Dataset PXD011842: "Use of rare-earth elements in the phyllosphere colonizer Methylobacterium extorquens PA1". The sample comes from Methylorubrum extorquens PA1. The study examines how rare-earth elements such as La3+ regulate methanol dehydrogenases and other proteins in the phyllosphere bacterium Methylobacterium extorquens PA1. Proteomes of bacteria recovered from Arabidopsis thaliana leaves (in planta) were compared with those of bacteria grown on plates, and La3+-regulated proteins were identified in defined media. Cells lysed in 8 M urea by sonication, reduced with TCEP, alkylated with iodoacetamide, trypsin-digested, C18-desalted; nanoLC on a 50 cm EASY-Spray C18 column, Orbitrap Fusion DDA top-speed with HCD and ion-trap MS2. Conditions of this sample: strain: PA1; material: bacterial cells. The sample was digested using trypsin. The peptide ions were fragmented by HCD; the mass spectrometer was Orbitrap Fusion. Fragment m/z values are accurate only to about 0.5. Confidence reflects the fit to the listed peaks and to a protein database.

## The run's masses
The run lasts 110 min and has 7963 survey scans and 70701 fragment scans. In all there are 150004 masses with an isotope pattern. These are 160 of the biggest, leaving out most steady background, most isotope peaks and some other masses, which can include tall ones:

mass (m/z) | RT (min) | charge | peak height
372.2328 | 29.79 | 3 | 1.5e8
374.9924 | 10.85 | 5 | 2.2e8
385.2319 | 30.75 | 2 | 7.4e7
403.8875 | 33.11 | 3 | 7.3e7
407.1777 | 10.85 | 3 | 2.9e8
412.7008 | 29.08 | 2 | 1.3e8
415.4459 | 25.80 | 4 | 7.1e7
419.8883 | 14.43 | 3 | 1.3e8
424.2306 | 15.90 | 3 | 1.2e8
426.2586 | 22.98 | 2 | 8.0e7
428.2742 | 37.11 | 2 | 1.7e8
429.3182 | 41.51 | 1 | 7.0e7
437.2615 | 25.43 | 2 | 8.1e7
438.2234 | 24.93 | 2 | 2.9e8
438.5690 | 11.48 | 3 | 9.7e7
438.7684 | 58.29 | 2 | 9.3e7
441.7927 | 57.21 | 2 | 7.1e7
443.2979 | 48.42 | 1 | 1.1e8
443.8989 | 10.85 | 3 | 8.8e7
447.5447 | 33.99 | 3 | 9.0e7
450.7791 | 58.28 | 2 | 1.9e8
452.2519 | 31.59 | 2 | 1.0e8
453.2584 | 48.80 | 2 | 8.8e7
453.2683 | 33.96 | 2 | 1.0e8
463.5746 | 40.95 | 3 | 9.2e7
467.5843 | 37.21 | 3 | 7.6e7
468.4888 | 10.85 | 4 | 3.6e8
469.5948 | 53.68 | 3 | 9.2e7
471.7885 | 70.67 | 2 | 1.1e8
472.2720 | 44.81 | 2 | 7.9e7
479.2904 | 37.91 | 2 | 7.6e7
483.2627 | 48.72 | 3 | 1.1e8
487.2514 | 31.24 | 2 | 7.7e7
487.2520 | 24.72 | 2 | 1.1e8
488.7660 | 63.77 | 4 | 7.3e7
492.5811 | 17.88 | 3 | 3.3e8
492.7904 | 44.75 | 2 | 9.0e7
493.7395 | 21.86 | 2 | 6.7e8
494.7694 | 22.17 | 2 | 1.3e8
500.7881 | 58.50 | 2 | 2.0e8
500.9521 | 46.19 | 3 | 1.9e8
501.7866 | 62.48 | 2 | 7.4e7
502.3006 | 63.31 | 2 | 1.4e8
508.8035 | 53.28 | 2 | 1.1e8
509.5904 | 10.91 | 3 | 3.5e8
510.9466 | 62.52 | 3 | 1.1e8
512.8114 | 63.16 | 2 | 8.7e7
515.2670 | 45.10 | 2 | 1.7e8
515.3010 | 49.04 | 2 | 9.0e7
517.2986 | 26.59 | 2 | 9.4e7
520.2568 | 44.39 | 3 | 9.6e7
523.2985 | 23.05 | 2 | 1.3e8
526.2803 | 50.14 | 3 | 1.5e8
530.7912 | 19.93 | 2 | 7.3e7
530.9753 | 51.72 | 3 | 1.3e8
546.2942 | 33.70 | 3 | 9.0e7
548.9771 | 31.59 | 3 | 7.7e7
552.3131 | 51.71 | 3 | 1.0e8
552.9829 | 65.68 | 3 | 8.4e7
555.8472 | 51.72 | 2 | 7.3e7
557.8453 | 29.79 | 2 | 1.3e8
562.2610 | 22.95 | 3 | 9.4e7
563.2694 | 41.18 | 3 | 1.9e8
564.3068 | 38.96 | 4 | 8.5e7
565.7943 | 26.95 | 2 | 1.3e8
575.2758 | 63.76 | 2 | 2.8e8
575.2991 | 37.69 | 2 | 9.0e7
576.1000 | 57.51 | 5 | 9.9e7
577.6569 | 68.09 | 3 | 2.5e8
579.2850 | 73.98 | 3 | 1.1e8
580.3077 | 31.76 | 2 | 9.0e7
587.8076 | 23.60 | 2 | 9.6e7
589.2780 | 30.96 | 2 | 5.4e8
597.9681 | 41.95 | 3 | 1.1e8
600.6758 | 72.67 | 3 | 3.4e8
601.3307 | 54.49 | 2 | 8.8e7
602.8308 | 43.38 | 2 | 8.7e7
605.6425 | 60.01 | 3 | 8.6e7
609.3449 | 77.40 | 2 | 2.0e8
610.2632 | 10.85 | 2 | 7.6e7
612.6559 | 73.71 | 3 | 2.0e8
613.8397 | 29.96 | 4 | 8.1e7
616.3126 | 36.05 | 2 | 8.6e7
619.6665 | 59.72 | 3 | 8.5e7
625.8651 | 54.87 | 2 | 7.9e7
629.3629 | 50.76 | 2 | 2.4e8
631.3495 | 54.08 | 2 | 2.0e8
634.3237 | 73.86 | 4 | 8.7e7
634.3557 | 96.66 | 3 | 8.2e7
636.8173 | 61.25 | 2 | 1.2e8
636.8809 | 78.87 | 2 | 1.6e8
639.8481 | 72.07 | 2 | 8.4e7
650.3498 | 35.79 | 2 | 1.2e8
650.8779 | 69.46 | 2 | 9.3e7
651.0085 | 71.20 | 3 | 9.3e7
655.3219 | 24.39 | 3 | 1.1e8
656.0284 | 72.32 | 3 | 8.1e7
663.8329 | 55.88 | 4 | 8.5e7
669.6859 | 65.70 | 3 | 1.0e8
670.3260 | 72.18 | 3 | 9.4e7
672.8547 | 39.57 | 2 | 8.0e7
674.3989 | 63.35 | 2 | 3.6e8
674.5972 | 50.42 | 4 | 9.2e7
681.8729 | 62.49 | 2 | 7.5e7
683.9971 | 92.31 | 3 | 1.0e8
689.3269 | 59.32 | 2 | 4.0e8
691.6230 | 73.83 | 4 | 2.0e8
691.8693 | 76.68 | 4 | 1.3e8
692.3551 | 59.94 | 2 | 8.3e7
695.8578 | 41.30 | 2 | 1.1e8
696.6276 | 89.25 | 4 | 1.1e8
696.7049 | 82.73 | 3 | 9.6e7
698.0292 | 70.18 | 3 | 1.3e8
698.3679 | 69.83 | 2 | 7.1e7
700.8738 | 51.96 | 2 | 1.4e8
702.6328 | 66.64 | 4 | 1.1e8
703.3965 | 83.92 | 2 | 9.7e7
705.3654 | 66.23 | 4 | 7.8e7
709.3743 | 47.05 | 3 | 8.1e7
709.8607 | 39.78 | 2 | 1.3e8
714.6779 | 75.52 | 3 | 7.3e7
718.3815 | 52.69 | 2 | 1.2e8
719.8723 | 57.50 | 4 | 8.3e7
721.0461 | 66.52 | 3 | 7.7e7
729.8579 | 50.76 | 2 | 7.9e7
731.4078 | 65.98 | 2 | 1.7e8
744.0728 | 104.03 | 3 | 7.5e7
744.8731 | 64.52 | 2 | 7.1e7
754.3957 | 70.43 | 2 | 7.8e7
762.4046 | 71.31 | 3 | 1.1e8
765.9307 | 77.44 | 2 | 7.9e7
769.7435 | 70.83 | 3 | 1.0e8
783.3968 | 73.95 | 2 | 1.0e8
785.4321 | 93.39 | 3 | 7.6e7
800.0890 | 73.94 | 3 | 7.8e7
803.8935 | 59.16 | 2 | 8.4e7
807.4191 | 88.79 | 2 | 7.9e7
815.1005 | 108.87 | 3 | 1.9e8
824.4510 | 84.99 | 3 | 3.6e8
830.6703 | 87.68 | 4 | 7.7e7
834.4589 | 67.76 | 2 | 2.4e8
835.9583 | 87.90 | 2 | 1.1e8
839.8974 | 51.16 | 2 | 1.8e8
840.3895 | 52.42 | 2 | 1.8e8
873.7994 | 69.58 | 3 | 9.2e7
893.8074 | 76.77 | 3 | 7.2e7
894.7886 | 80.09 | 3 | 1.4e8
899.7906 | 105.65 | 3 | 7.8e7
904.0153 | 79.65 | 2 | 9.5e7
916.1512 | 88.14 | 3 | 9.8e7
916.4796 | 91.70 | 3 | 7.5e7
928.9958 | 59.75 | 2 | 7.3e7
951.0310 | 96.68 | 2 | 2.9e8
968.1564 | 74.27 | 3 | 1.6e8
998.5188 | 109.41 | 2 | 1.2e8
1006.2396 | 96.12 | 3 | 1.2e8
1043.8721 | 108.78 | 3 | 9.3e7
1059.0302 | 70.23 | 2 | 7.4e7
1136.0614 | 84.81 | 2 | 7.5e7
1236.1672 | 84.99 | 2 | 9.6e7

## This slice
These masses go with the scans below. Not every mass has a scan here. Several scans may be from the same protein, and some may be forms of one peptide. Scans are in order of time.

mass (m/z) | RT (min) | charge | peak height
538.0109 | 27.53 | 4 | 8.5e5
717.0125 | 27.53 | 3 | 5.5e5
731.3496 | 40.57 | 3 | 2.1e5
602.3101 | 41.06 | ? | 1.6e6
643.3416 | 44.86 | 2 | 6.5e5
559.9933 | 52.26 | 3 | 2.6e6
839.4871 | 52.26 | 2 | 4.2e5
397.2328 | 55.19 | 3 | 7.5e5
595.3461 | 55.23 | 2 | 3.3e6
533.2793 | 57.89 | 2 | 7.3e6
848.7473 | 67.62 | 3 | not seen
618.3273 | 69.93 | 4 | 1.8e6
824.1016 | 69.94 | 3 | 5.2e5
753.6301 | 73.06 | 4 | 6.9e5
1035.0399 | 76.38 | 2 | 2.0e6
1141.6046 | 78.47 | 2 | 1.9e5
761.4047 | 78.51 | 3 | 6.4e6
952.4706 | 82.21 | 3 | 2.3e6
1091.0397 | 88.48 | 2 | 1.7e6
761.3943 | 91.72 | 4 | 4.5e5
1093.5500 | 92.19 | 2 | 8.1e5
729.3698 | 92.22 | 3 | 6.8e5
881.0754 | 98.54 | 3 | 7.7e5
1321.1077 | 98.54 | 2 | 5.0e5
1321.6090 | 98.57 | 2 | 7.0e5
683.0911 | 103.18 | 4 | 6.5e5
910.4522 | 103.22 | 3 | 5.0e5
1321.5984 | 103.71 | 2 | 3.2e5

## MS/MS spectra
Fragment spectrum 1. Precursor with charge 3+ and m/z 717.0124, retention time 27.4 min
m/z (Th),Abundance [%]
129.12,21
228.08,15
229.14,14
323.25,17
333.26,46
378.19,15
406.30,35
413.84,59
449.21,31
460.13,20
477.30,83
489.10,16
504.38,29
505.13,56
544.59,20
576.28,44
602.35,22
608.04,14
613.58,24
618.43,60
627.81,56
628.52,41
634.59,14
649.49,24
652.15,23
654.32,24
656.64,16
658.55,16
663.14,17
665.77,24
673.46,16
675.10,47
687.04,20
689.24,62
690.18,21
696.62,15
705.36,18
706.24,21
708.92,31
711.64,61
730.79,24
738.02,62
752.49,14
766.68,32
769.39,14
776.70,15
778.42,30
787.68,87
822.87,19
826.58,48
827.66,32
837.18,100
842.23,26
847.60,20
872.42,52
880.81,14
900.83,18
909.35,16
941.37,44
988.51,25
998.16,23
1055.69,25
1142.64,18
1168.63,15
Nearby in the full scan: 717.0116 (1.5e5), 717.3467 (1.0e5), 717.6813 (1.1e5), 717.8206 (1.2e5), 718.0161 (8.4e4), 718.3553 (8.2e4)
Identified fragments: 333.26 [y3 +ASR], 505.13 [y5 +GD], 618.43 [y6 +I], 689.24 [y7 +A], 826.58 [y8 +H], 413.84 [y8++], 1055.69 [y11 +TGA], 1142.64 [y12 +S], 652.15 [y13++ +C[Carbamidomethyl]], 738.02 [y15++ +TA], 787.68 [y16++ +V], 837.18 [y17++ +V], 872.42 [y18++ +A], 941.37 [y19++ +H], 627.81 [y19+++], 998.16 [y20++ +N], 406.30 [b4], 477.30 [b5 +A], 576.28 [b6 +V], 847.60 [b9 +VTA], 504.38 [b10++ +C[Carbamidomethyl]], 730.79 [b15++], 766.68 [b16++ +A], 822.87 [b17++ +I], 909.35 [b19++ +GD], 690.18 [y7 M+1], 827.66 [y8 M+1]
Ranking:
  GPNHAVVTAC[Carbamidomethyl]STGAHAIGDASR | 99%

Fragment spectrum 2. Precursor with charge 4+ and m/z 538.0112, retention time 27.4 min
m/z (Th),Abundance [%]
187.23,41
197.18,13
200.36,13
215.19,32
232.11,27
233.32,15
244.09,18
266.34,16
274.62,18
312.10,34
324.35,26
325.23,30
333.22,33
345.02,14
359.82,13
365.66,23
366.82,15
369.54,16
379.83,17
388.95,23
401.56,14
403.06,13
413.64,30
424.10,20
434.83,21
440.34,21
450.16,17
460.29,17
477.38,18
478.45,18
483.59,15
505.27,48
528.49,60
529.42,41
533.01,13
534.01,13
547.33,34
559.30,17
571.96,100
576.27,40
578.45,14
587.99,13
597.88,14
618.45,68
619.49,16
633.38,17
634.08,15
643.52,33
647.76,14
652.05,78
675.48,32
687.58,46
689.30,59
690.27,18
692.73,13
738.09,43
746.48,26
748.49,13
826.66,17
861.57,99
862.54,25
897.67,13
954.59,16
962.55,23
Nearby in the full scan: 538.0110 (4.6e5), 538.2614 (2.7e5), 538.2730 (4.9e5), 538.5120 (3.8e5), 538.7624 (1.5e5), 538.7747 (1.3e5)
Same neutral mass as scan 1, at another charge and at about the same time. The peaks in common include scan 1's b5, b6, y3, y5, y6, y7, y13++ and y15++.
Identified fragments: 333.22 [y3 +ASR], 505.27 [y5 +GD], 618.45 [y6 +I], 689.30 [y7 +A], 897.67 [y9 +AH], 954.59 [y10 +G], 528.49 [y11++ +T], 571.96 [y12++ +S], 652.05 [y13++ +C[Carbamidomethyl]], 687.58 [y14++ +A], 738.09 [y15++ +T], 477.38 [b5], 576.27 [b6 +V], 675.48 [b7 +V], 388.95 [b8++ +T], 460.29 [b5-NH3], 559.30 [b6-NH3], 619.49 [y6 M+1], 690.27 [y7 M+1]
Ranking:
  GPNHAVVTAC[Carbamidomethyl]STGAHAIGDASR | 99%

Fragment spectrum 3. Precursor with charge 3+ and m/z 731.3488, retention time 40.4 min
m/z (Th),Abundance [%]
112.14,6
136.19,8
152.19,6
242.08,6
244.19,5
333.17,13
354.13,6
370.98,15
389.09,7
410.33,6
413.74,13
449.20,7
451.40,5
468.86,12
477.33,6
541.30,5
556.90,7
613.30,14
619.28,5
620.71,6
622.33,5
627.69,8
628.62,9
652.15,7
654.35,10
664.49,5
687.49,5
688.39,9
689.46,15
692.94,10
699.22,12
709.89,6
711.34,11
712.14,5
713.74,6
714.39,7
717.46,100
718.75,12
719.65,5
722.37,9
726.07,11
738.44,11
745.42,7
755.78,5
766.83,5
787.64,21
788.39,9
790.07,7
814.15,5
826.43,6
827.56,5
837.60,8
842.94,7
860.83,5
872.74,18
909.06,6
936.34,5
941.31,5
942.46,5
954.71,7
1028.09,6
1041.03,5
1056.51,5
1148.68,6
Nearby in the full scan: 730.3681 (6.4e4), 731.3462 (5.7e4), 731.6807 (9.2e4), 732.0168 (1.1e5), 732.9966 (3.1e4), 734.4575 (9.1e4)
Against scan 2, the neutral mass is about 43.01 Da heavier. The peaks in common include that scan's y3, y7, y10, y13++ and y14++. Shifted by that mass, divided by the ion's charge: scan 2's b6 to 619.28, b8++ to 410.33.
Identified fragments: 333.17 [y3 +ASR], 689.46 [y7], 826.43 [y8 +H], 413.74 [y8++], 954.71 [y10 +GA], 652.15 [y13++ +C[Carbamidomethyl]ST], 687.49 [y14++ +A], 787.64 [y16++ +VT], 872.74 [y18++ +AV], 941.31 [y19++ +H], 449.20 [b4], 619.28 [b6 +AV], 410.33 [b8++ +VT]
Ranking:
  [Carbamyl]-GPNHAVVTAC[Carbamidomethyl]STGAHAIGDASR | 65%

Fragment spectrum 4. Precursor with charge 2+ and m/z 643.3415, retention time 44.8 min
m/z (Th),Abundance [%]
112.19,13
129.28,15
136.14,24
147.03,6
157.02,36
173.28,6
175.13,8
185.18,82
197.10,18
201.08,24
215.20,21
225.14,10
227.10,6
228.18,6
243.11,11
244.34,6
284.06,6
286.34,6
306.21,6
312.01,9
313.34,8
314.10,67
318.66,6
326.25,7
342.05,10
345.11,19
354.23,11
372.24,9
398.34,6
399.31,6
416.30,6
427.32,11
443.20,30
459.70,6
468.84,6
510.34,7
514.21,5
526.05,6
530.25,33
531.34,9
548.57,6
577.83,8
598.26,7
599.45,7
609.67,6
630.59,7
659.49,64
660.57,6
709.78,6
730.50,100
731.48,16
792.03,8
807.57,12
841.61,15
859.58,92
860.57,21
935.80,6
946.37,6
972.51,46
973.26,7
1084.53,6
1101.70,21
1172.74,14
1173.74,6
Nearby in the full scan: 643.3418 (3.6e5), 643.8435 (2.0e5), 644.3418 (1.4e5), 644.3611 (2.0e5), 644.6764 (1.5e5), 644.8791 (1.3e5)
Identified fragments: 175.13 [y1 +R], 345.11 [y3 +GL], 416.30 [y4 +A], 530.25 [y5 +N], 659.49 [y6 +E], 730.50 [y7 +A], 859.58 [y8 +E], 972.51 [y9 +L], 1101.70 [y10 +E], 1172.74 [y11 +A], 185.18 [b2 +IA], 314.10 [b3 +E], 427.32 [b4 +L], 398.34 [y4-H2O], 841.61 [y8-H2O], 1084.53 [y10-NH3], 286.34 [a3], 599.45 [a6], 157.02 [a2 or y1-H2O], 531.34 [y5 M+1], 660.57 [y6 M+1], 731.48 [y7 M+1], 860.57 [y8 M+1], 1173.74 [y11 M+1]
Ranking:
  IAELEAENAGLR | 99%

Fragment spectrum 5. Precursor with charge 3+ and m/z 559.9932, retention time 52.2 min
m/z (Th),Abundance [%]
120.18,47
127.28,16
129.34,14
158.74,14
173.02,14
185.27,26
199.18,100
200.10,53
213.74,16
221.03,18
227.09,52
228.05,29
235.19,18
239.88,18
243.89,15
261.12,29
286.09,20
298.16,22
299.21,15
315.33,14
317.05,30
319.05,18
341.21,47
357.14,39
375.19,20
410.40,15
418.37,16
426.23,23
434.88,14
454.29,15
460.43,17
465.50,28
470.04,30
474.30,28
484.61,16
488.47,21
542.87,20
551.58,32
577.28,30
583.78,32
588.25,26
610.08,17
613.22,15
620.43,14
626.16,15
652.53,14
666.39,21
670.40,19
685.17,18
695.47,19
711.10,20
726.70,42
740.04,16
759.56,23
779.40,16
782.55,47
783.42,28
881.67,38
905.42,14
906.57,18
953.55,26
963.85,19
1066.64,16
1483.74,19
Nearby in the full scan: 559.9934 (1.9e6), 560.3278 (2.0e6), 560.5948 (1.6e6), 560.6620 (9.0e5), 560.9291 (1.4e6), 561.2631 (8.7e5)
Identified fragments: 317.05 [y3 +GLK], 695.47 [y6 +IQH], 782.55 [y7 +S], 881.67 [y8 +V], 1066.64 [y10 +GQ], 577.28 [y11++ +S], 726.70 [y14++ +NLA], 227.09 [b2 +II], 341.21 [b3 +N], 779.40 [b8-H2O], 199.18 [a2], 454.29 [y4 or b4], 613.22 [y12++ or b12++], 783.42 [y7 M+1]
Ranking:
  IINLASGQVSIQHGLK | 99%

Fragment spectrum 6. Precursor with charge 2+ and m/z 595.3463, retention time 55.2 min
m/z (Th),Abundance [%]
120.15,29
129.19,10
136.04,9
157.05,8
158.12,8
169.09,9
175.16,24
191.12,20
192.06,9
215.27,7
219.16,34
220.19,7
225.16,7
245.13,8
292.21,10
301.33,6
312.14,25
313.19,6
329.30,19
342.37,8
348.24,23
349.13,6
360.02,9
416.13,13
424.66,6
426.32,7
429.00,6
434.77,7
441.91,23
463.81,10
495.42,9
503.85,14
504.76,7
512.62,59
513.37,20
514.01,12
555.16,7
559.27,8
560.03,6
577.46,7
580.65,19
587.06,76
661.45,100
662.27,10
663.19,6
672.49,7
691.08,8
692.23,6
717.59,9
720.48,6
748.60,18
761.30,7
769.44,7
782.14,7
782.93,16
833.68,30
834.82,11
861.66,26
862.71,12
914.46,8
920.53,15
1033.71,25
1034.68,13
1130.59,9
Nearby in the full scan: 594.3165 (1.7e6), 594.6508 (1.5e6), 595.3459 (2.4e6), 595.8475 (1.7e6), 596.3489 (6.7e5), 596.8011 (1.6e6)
Identified fragments: 175.16 [y1 +R], 833.68 [y7], 920.53 [y8 +S], 1033.71 [y9 +I], 748.60 [b6], 861.66 [b7 +I], 158.12 [y1-NH3], 215.27 [y2-NH3], 129.19 [a1], 426.32 [a4], 720.48 [a6], 329.30 [y3 or a3], 120.15 [F immonium], 834.82 [y7 M+1], 862.71 [b7 M+1], 1034.68 [y9 M+1]
Ranking:
  RISPFFIPGR | 99%

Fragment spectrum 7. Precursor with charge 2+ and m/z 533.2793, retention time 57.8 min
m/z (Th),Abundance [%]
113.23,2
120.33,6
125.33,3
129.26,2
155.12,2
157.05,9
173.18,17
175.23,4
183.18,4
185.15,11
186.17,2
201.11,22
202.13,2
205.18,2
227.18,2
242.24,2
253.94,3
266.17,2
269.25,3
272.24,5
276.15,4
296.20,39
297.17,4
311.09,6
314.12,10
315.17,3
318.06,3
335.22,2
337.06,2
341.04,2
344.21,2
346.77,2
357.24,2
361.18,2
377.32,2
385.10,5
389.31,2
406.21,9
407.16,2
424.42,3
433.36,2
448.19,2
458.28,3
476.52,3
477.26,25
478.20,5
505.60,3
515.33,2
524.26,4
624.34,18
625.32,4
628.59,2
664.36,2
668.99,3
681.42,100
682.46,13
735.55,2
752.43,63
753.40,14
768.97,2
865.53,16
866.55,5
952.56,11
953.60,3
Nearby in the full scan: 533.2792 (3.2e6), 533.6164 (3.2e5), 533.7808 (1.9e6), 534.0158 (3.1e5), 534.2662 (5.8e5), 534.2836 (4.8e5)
Identified fragments: 175.23 [y1 +R], 335.22 [y2 +C[Carbamidomethyl]], 406.21 [y3 +A], 477.26 [y4 +A], 624.34 [y5 +F], 681.42 [y6 +G], 752.43 [y7 +A], 865.53 [y8 +L], 952.56 [y9 +S], 201.11 [b2 +LS], 314.12 [b3 +L], 157.05 [y1-H2O], 664.36 [y6-NH3], 183.18 [b2-H2O], 296.20 [b3-H2O], 424.42 [b5-H2O], 173.18 [a2], 357.24 [a4], 407.16 [y3 M+1], 478.20 [y4 M+1], 625.32 [y5 M+1], 682.46 [y6 M+1], 753.40 [y7 M+1], 866.55 [y8 M+1], 953.60 [y9 M+1]
Ranking:
  LSLAGFAAC[Carbamidomethyl]R | 99%

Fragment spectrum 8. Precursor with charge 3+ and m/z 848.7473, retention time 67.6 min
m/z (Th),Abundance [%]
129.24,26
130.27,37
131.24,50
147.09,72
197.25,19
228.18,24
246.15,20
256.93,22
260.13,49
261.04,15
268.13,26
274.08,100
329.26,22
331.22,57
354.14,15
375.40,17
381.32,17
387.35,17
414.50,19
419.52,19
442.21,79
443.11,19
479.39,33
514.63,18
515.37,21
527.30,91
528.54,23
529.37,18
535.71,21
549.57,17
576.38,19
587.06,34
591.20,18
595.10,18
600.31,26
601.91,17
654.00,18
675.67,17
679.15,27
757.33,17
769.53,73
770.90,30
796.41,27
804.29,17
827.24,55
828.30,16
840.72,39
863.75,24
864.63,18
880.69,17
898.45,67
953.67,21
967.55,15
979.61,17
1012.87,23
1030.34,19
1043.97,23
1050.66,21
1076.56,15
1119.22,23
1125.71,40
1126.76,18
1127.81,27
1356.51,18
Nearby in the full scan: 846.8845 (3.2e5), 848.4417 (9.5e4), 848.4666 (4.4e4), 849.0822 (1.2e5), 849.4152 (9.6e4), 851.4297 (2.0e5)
Identified fragments: nothing assigned
Ranking: unknown

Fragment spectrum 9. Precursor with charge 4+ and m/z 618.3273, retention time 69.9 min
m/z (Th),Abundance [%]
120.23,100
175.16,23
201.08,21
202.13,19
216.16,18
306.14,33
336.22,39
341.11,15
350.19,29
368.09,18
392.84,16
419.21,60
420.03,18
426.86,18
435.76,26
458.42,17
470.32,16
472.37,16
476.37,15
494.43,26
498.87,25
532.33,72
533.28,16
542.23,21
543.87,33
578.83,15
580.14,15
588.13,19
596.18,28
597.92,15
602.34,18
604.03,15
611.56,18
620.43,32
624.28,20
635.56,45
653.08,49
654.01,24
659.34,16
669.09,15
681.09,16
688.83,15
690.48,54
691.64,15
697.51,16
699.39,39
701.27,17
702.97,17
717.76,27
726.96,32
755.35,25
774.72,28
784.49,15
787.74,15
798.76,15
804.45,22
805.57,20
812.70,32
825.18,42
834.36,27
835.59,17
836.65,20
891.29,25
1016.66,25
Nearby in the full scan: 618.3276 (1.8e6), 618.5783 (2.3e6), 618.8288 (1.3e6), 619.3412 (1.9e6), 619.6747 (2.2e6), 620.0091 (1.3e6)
Identified fragments: 175.16 [y1 +R], 306.14 [y2 +M], 419.21 [y3 +L], 532.33 [y4 +L], 690.48 [y6 +AS], 804.45 [y7 +N], 699.39 [b6], 350.19 [b6++], 624.28 [b11++], 653.08 [b12++ +G], 755.35 [b14++ +FG], 602.34 [y5-NH3], 784.49 [a7], 120.23 [F immonium], 420.03 [y3 M+1], 533.28 [y4 M+1], 691.64 [y6 M+1]
Ranking:
  KRVDTVLSNSFGFGGTNASLLMR | 99%

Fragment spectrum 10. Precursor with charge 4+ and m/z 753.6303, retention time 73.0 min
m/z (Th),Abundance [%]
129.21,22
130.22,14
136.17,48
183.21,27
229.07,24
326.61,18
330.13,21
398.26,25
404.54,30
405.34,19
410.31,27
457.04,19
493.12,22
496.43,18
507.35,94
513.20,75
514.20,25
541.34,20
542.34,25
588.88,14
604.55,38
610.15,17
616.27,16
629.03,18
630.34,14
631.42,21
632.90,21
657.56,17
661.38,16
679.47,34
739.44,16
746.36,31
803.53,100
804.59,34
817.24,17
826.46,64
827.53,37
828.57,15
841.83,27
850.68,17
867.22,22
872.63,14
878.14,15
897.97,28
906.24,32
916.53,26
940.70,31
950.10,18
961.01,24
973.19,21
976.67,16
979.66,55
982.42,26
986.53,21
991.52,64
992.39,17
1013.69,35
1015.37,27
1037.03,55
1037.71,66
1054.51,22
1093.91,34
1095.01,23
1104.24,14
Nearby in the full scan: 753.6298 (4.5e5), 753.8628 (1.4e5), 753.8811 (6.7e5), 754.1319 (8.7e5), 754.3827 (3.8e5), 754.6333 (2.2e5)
Identified fragments: 631.42 [y5], 746.36 [y6 +D], 803.53 [y7 +G], 916.53 [y8 +L], 1013.69 [y9 +P], 507.35 [y9++], 841.83 [y16++], 897.97 [y17++ +I], 979.66 [y18++ +Y], 1037.03 [y19++ +D], 1093.91 [y20++ +I], 398.26 [b4], 513.20 [b5 +D], 826.46 [b8 +PSE], 1054.51 [b10 +ID], 906.24 [b17++], 604.55 [b17+++], 679.47 [b7-H2O], 940.70 [b18-H2O++], 129.21 [a1 or y1-H2O], 136.17 [Y immonium], 514.20 [b5 M+1], 804.59 [y7 M+1], 827.53 [b8 M+1]
Ranking:
  RAGIDPSEIDYINAHGTSTPLGDELELK | 99%

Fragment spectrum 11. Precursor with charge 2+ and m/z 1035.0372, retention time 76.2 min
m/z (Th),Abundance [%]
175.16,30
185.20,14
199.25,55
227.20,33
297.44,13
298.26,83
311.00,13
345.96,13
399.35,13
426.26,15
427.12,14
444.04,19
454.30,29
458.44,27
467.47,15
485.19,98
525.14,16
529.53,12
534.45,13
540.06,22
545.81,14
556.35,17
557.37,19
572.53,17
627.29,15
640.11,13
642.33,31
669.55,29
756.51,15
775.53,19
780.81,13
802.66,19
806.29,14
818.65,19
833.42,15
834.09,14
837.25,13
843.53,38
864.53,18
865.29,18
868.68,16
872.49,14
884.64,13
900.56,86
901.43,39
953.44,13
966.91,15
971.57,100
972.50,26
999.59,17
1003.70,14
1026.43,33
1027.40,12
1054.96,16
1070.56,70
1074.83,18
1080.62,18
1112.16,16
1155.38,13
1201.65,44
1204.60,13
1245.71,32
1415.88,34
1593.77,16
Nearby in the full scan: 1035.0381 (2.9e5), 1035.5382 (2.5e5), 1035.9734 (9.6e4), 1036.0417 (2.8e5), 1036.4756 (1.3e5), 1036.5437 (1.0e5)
Identified fragments: 175.16 [y1 +R], 485.19 [y4 +PVN], 556.35 [y5 +A], 843.53 [y8 +GTE], 900.56 [y9 +G], 971.57 [y10 +A], 1070.56 [y11 +V], 1201.65 [y12 +M], 1415.88 [y14 +DV], 227.20 [b2 +LI], 298.26 [b3 +A], 999.59 [b10], 1080.62 [b11-H2O], 199.25 [a2], 1026.43 [prec-H2O++], 901.43 [y9 M+1], 972.50 [y10 M+1]
Ranking:
  LIALGDADVMVAGGTEAPVNR | 99%

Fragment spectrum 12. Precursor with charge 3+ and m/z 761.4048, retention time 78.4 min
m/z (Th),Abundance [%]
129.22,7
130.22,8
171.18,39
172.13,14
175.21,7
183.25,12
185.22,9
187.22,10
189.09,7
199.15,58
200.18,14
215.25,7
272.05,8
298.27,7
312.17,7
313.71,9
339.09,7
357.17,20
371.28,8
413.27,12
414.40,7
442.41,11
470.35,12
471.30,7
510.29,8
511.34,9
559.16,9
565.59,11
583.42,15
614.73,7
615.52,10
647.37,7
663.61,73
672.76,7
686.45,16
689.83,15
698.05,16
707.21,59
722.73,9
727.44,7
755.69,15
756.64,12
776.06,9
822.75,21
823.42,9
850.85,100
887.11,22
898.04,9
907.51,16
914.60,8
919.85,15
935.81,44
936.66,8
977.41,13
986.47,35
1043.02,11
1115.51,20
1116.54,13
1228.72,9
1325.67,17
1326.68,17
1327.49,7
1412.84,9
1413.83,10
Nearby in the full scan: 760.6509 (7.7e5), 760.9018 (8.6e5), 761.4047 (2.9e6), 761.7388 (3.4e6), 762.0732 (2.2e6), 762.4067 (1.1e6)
Identified fragments: 175.21 [y1 +R], 686.45 [y5], 914.60 [y7 +VE], 1115.51 [y10 +GGS], 1228.72 [y11 +L], 614.73 [y11++], 1325.67 [y12 +P], 663.61 [y12++], 1412.84 [y13 +S], 707.21 [y13++], 850.85 [y16++ +GMV], 935.81 [y18++ +GL], 986.47 [y19++ +T], 1043.02 [y20++ +I], 199.15 [b2 +VV], 312.17 [b3 +I], 413.27 [b4 +T], 470.35 [b5 +G], 583.42 [b6 +L], 698.05 [y13-H2O++], 898.04 [y17-H2O++], 171.18 [a2], 755.69 [prec-H2O+++], 1116.54 [y10 M+1], 1326.68 [y12 M+1], 1413.83 [y13 M+1]
Ranking:
  VVITGLGMVSPLGGSVEHTWSR | 99%

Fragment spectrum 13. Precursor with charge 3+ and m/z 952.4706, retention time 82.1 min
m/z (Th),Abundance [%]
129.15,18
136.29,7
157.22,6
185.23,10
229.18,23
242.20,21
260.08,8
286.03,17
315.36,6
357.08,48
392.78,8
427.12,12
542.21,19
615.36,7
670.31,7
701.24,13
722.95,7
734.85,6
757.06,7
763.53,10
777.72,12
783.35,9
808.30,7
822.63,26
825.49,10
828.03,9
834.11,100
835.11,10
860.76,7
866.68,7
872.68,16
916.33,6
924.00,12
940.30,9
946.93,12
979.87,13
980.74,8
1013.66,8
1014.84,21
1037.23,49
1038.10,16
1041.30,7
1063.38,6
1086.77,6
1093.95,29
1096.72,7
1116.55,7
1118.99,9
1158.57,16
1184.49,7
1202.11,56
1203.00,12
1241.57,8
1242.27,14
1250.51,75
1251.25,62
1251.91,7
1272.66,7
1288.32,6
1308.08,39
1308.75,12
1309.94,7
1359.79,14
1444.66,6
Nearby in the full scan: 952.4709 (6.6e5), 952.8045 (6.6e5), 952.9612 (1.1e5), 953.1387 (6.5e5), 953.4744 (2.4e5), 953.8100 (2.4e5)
Against scan 10, the neutral mass is about 156.10 Da lighter. The peaks in common include scan 10's y9, y18++, y19++ and y20++. Shifted by that mass, divided by the ion's charge: scan 10's b4 to 242.20 (b3 here), b5 to 357.08 (b4 here), b8 to 670.31 (b7 here), b17++ to 828.03 (b16++ here).
Identified fragments: 260.08 [y2 +LK], 1013.66 [y9], 979.87 [y18++], 1037.23 [y19++ +D], 1093.95 [y20++ +I], 1250.51 [y23++ +PSE], 834.11 [y23+++], 1308.08 [y24++ +D], 129.15 [b2 +AG], 242.20 [b3 +I], 357.08 [b4 +D], 670.31 [b7 +PSE], 783.35 [b8 +I], 777.72 [b15++], 828.03 [b16++ +T], 1096.72 [y10-H2O], 1359.79 [y13 or b13], 946.93 [prec-H2O+++], 136.29 [Y immonium]
Ranking:
  AGIDPSEIDYINAHGTSTPLGDELELK | 99%

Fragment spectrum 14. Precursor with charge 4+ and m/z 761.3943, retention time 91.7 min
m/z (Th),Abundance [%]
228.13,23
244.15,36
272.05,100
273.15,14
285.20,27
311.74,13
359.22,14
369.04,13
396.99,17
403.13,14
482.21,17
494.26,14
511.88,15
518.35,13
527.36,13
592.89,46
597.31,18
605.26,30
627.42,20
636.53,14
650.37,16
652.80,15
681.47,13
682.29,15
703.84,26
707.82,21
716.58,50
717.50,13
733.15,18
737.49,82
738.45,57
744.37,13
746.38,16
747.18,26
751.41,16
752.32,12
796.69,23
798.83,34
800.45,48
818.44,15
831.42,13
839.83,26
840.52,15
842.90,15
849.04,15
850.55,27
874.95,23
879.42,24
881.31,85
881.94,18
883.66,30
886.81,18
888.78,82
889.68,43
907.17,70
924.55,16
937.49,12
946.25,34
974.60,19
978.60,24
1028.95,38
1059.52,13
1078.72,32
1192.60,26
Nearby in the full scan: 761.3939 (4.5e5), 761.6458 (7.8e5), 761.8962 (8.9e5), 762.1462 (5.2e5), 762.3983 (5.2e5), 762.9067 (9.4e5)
Identified fragments: 737.49 [y6], 850.55 [y7 +I], 1078.72 [y9 +DL], 747.18 [y13++], 796.69 [y14++ +V], 888.78 [y16++ +PS], 592.89 [y16+++], 1059.52 [y19++ +LDN], 272.05 [b3 +DGV], 403.13 [b4 +M], 597.31 [b6 +PP], 285.20 [y2-H2O], 881.94 [b17-H2O++], 244.15 [a3], 482.21 [b5-H2O or y8++]
Ranking:
  DGVMPPTLNLDNPSVETAIDLIPHEAKR | 99%

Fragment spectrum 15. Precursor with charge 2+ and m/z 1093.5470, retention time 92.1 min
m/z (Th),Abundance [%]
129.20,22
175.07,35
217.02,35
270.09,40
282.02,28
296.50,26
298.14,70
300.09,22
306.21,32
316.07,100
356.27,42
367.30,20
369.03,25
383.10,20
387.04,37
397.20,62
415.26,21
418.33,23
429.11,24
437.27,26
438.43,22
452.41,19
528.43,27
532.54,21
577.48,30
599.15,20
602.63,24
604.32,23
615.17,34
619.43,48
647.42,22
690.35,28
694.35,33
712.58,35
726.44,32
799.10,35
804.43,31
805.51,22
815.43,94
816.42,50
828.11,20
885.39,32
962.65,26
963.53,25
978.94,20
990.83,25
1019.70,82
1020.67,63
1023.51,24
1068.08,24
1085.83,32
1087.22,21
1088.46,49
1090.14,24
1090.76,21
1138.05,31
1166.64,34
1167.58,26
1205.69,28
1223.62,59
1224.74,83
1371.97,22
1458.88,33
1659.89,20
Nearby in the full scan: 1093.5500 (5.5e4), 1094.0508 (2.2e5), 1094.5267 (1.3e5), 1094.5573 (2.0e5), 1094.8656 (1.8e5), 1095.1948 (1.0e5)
Relative to scan 9, this peptide measures about 284.20 Da lighter. The peaks in common include scan 9's y1, y2, y4, y6 and y7. Shifted by that mass: scan 9's b6 to 415.26 (b4 here).
Identified fragments: 175.07 [y1 +R], 306.21 [y2 +M], 532.54 [y4 +LL], 619.43 [y5 +S], 690.35 [y6 +A], 804.43 [y7 +N], 962.65 [y9 +GT], 1019.70 [y10 +G], 1166.64 [y11 +F], 1223.62 [y12 +G], 316.07 [b3 +VDT], 415.26 [b4 +V], 528.43 [b5 +L], 615.17 [b6 +S], 1224.74 [b12], 1205.69 [y12-H2O], 298.14 [b3-H2O], 397.20 [b4-H2O], 1020.67 [y10 M+1]
Ranking:
  VDTVLSNSFGFGGTNASLLMR | 99%

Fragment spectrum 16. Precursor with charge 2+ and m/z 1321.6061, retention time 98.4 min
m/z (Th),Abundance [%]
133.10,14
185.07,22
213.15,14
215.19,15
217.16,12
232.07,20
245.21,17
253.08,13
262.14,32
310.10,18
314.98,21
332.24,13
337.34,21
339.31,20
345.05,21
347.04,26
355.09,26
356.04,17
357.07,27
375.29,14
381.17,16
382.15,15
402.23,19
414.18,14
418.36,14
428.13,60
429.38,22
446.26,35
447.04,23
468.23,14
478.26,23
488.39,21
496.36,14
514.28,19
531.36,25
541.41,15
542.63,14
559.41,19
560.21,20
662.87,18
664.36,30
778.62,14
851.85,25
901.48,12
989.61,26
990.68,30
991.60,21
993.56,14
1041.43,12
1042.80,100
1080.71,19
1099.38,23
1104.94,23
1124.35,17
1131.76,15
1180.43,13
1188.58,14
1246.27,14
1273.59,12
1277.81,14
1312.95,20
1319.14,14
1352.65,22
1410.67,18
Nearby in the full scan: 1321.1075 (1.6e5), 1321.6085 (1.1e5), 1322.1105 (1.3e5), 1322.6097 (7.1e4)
Identified fragments: 347.04 [y3 +EAK], 478.26 [y4 +M], 664.36 [y5 +W], 989.61 [y8 +PDL], 1352.65 [y11 +TFN[Deamidated]], 1042.80 [y19++], 185.07 [b2 +IA], 345.05 [b3 +C[Carbamidomethyl]], 446.26 [b4 +T], 559.41 [b5 +L], 428.13 [b4-H2O], 541.41 [b5-H2O], 1273.59 [b13-NH3], 418.36 [a4], 531.36 [a5], 1312.95 [prec-H2O++]
Ranking:
  IAC[Carbamidomethyl]TLPFGDGSNGTFN[Deamidated]PDLWMEAK | 45%
  IAC[Carbamidomethyl]TLPFGDGSN[Deamidated]GTFNPDLWMEAK | 25%
  IAC[Carbamidomethyl]TLPFGDGSNGTFNPDLWMEAK picked at isotope +1 | 10%

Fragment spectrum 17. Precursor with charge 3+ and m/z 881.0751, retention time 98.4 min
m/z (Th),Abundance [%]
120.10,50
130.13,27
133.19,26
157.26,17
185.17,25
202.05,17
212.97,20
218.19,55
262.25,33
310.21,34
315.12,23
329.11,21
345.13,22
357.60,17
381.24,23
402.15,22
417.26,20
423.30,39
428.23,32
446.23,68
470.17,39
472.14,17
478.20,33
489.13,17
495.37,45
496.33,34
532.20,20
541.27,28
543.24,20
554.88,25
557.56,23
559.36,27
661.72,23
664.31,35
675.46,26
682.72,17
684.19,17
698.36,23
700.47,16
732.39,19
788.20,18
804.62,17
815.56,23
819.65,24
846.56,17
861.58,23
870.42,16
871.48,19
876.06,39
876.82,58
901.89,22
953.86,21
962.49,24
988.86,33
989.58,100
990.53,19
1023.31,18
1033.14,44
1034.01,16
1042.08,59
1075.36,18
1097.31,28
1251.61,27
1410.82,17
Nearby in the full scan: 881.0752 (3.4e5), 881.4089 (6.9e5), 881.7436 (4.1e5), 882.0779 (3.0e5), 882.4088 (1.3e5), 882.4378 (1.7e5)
Identified fragments: 218.19 [y2 +AK], 478.20 [y4 +ME], 664.31 [y5 +W], 495.37 [y8++ +PDL], 1042.08 [y19++], 185.17 [b2 +IA], 345.13 [b3 +C[Carbamidomethyl]], 446.23 [b4 +T], 559.36 [b5 +L], 130.13 [y1-NH3], 1033.14 [y19-H2O++], 428.23 [b4-H2O], 541.27 [b5-H2O], 989.58 [y8 or b19++], 120.10 [F immonium]
Ranking:
  IAC[Carbamidomethyl]TLPFGDGSNGTFNPDLWMEAK | 90%

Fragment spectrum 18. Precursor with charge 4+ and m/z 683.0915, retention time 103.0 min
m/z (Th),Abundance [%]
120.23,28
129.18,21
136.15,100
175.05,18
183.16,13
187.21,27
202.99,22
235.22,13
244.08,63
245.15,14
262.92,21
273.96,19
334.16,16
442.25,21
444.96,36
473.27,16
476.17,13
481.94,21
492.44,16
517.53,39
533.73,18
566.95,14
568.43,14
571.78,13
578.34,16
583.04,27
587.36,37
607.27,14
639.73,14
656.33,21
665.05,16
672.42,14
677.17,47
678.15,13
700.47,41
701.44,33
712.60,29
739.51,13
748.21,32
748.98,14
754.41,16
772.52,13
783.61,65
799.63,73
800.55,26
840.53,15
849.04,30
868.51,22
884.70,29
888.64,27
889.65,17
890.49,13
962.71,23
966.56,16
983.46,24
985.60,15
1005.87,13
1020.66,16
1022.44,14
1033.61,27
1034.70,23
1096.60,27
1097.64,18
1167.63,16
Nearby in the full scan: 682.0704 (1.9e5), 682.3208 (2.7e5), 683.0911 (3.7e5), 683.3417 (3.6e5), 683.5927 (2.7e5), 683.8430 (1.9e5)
Identified fragments: 244.08 [y2 +PK], 868.51 [y7], 983.46 [y8 +D], 492.44 [y8++], 1096.60 [y9 +L], 1167.63 [y10 +A], 677.17 [y12++ +GQ], 712.60 [y13++ +A], 748.21 [y14++ +A], 783.61 [y15++ +A], 849.04 [y16++ +M], 884.70 [y17++ +A], 587.36 [b5], 700.47 [b6 +I], 799.63 [b7 +V], 962.71 [b8 +Y], 481.94 [b8++], 1033.61 [b9 +A], 517.53 [b9++], 583.04 [b10++ +M], 129.18 [y1-H2O], 672.42 [a6], 120.23 [F immonium], 136.15 [Y immonium], 800.55 [b7 M+1], 1097.64 [y9 M+1]
Ranking:
  KVDPFIVYAMAAAGQALDDADWHPK | 99%

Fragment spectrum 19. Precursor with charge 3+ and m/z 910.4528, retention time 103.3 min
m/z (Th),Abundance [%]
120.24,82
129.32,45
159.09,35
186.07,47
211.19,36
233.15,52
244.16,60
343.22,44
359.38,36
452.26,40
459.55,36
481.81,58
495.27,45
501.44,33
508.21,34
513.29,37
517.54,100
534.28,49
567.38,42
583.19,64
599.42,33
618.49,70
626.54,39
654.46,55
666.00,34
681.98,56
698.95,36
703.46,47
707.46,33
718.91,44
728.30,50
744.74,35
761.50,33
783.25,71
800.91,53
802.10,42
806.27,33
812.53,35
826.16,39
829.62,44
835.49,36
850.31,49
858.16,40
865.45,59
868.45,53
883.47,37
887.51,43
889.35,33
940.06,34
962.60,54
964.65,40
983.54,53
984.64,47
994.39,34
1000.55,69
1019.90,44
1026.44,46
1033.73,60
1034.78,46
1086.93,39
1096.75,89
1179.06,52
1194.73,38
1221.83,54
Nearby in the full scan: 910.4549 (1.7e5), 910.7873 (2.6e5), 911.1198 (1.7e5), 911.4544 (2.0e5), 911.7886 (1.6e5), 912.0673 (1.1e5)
The same neutral mass as scan 18, in a different charge state and at about the same time. Recurring here: that scan's b8, b9, b9++, y2, y7, y8 and y9.
Identified fragments: 244.16 [y2 +PK], 567.38 [y4 +WH], 868.45 [y7 +DAD], 983.54 [y8 +D], 1096.75 [y9 +L], 343.22 [b3 +KVD], 962.60 [b8], 1033.73 [b9 +A], 517.54 [b9++], 618.49 [b11++ +MA], 120.24 [F immonium], 159.09 [W immonium], 1034.78 [b9 M+1]
Ranking:
  KVDPFIVYAMAAAGQALDDADWHPK | 90%

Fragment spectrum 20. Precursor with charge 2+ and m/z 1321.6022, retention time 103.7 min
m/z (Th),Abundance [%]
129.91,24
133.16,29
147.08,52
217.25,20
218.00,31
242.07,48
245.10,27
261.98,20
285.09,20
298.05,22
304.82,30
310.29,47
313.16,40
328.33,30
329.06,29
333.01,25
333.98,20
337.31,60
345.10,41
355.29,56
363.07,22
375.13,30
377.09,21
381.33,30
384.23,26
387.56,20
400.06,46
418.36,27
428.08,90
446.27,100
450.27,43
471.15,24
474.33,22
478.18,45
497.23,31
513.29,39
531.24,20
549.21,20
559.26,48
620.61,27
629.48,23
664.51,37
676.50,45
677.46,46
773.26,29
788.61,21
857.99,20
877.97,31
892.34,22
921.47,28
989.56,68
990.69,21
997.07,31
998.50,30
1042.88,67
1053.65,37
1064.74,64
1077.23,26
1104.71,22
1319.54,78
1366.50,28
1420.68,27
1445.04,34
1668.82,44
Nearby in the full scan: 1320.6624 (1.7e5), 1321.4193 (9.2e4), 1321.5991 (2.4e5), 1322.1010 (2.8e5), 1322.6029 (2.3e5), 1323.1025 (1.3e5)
Relative to scan 17, the neutral mass is about 0.99 Da heavier. Shared peaks include scan 17's b3, b4, b5, y2, y4 and y5.
Identified fragments: 147.08 [y1 +K], 218.00 [y2 +A], 478.18 [y4 +ME], 664.51 [y5 +W], 892.34 [y7 +DL], 989.56 [y8 +P], 1104.71 [y9 +N[Deamidated]], 1042.88 [y19++], 345.10 [b3 +IAC[Carbamidomethyl]], 446.27 [b4 +T], 559.26 [b5 +L], 329.06 [y3-H2O], 428.08 [b4-H2O], 418.36 [a4], 531.24 [a5], 990.69 [y8 M+1]
Ranking:
  IAC[Carbamidomethyl]TLPFGDGSNGTFN[Deamidated]PDLWMEAK | 55%
  IAC[Carbamidomethyl]TLPFGDGSN[Deamidated]GTFNPDLWMEAK | 35%
Positional isomers that this scan does not fully resolve.

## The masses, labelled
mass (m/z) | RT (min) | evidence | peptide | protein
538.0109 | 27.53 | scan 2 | GPNHAVVTAC[Carbamidomethyl]STGAHAIGDASR | 3-oxoacyl-[acyl-carrier-protein] synthase 2 (A0A1S1P7R7)
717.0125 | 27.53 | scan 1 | GPNHAVVTAC[Carbamidomethyl]STGAHAIGDASR | 3-oxoacyl-[acyl-carrier-protein] synthase 2 (A0A1S1P7R7)
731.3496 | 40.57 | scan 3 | [Carbamyl]-GPNHAVVTAC[Carbamidomethyl]STGAHAIGDASR (uncertain) | 3-oxoacyl-[acyl-carrier-protein] synthase 2 (A0A1S1P7R7), if the peptide is right
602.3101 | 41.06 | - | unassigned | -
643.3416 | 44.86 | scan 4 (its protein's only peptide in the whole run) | IAELEAENAGLR | PilZ domain-containing protein (A0AAX3WDL2) (rests on one peptide)
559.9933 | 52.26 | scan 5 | IINLASGQVSIQHGLK | 3-oxoacyl-[acyl-carrier-protein] synthase 2 (A0A1S1P7R7)
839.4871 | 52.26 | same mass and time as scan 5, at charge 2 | IINLASGQVSIQHGLK | 3-oxoacyl-[acyl-carrier-protein] synthase 2 (A0A1S1P7R7)
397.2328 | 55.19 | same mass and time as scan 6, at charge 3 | RISPFFIPGR | 3-oxoacyl-[acyl-carrier-protein] synthase 2 (A0A1S1P7R7)
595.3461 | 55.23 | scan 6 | RISPFFIPGR | 3-oxoacyl-[acyl-carrier-protein] synthase 2 (A0A1S1P7R7)
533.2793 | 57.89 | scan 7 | LSLAGFAAC[Carbamidomethyl]R | 3-oxoacyl-[acyl-carrier-protein] synthase 2 (A0A1S1P7R7)
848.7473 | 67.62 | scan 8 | unassigned | -
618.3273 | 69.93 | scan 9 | KRVDTVLSNSFGFGGTNASLLMR | 3-oxoacyl-[acyl-carrier-protein] synthase 2 (A0A1S1P7R7)
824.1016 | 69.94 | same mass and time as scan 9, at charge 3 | KRVDTVLSNSFGFGGTNASLLMR | 3-oxoacyl-[acyl-carrier-protein] synthase 2 (A0A1S1P7R7)
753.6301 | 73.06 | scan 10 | RAGIDPSEIDYINAHGTSTPLGDELELK | 3-oxoacyl-[acyl-carrier-protein] synthase 2 (A0A1S1P7R7)
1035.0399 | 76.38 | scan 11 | LIALGDADVMVAGGTEAPVNR | 3-oxoacyl-[acyl-carrier-protein] synthase 2 (A0A1S1P7R7)
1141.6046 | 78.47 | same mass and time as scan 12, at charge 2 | VVITGLGMVSPLGGSVEHTWSR | 3-oxoacyl-[acyl-carrier-protein] synthase 2 (A0A1S1P7R7)
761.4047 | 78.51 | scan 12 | VVITGLGMVSPLGGSVEHTWSR | 3-oxoacyl-[acyl-carrier-protein] synthase 2 (A0A1S1P7R7)
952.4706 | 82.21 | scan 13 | AGIDPSEIDYINAHGTSTPLGDELELK | 3-oxoacyl-[acyl-carrier-protein] synthase 2 (A0A1S1P7R7)
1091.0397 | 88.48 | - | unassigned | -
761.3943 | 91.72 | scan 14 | DGVMPPTLNLDNPSVETAIDLIPHEAKR | 3-oxoacyl-[acyl-carrier-protein] synthase 2 (A0A1S1P7R7)
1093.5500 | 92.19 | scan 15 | VDTVLSNSFGFGGTNASLLMR | 3-oxoacyl-[acyl-carrier-protein] synthase 2 (A0A1S1P7R7)
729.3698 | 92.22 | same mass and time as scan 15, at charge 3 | VDTVLSNSFGFGGTNASLLMR | 3-oxoacyl-[acyl-carrier-protein] synthase 2 (A0A1S1P7R7)
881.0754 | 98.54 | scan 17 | IAC[Carbamidomethyl]TLPFGDGSNGTFNPDLWMEAK | 3-oxoacyl-[acyl-carrier-protein] synthase 2 (A0A1S1P7R7)
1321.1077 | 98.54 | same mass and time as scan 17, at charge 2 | IAC[Carbamidomethyl]TLPFGDGSNGTFNPDLWMEAK | 3-oxoacyl-[acyl-carrier-protein] synthase 2 (A0A1S1P7R7)
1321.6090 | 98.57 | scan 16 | IAC[Carbamidomethyl]TLPFGDGSNGTFN[Deamidated]PDLWMEAK (only a guess) | 3-oxoacyl-[acyl-carrier-protein] synthase 2 (A0A1S1P7R7), if the peptide is right
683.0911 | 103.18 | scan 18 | KVDPFIVYAMAAAGQALDDADWHPK | 3-oxoacyl-[acyl-carrier-protein] synthase 2 (A0A1S1P7R7)
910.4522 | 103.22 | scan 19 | KVDPFIVYAMAAAGQALDDADWHPK | 3-oxoacyl-[acyl-carrier-protein] synthase 2 (A0A1S1P7R7)
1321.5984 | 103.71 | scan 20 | IAC[Carbamidomethyl]TLPFGDGSNGTFN[Deamidated]PDLWMEAK (site uncertain) | 3-oxoacyl-[acyl-carrier-protein] synthase 2 (A0A1S1P7R7)

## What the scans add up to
- Scans 1, 2, 5, 6, 7, 9, 10, 11, 12, 13, 14, 15, 17, 18, 19 and 20: 13 peptides of 3-oxoacyl-[acyl-carrier-protein] synthase 2 (BK022_15595, A0A1S1P7R7, Methylorubrum extorquens). These scans cover residues 4-25, 48-71, 75-99, 135-213, 297-324 and 367-417 of its 420 residues. Scans 3 and 16 may belong here too.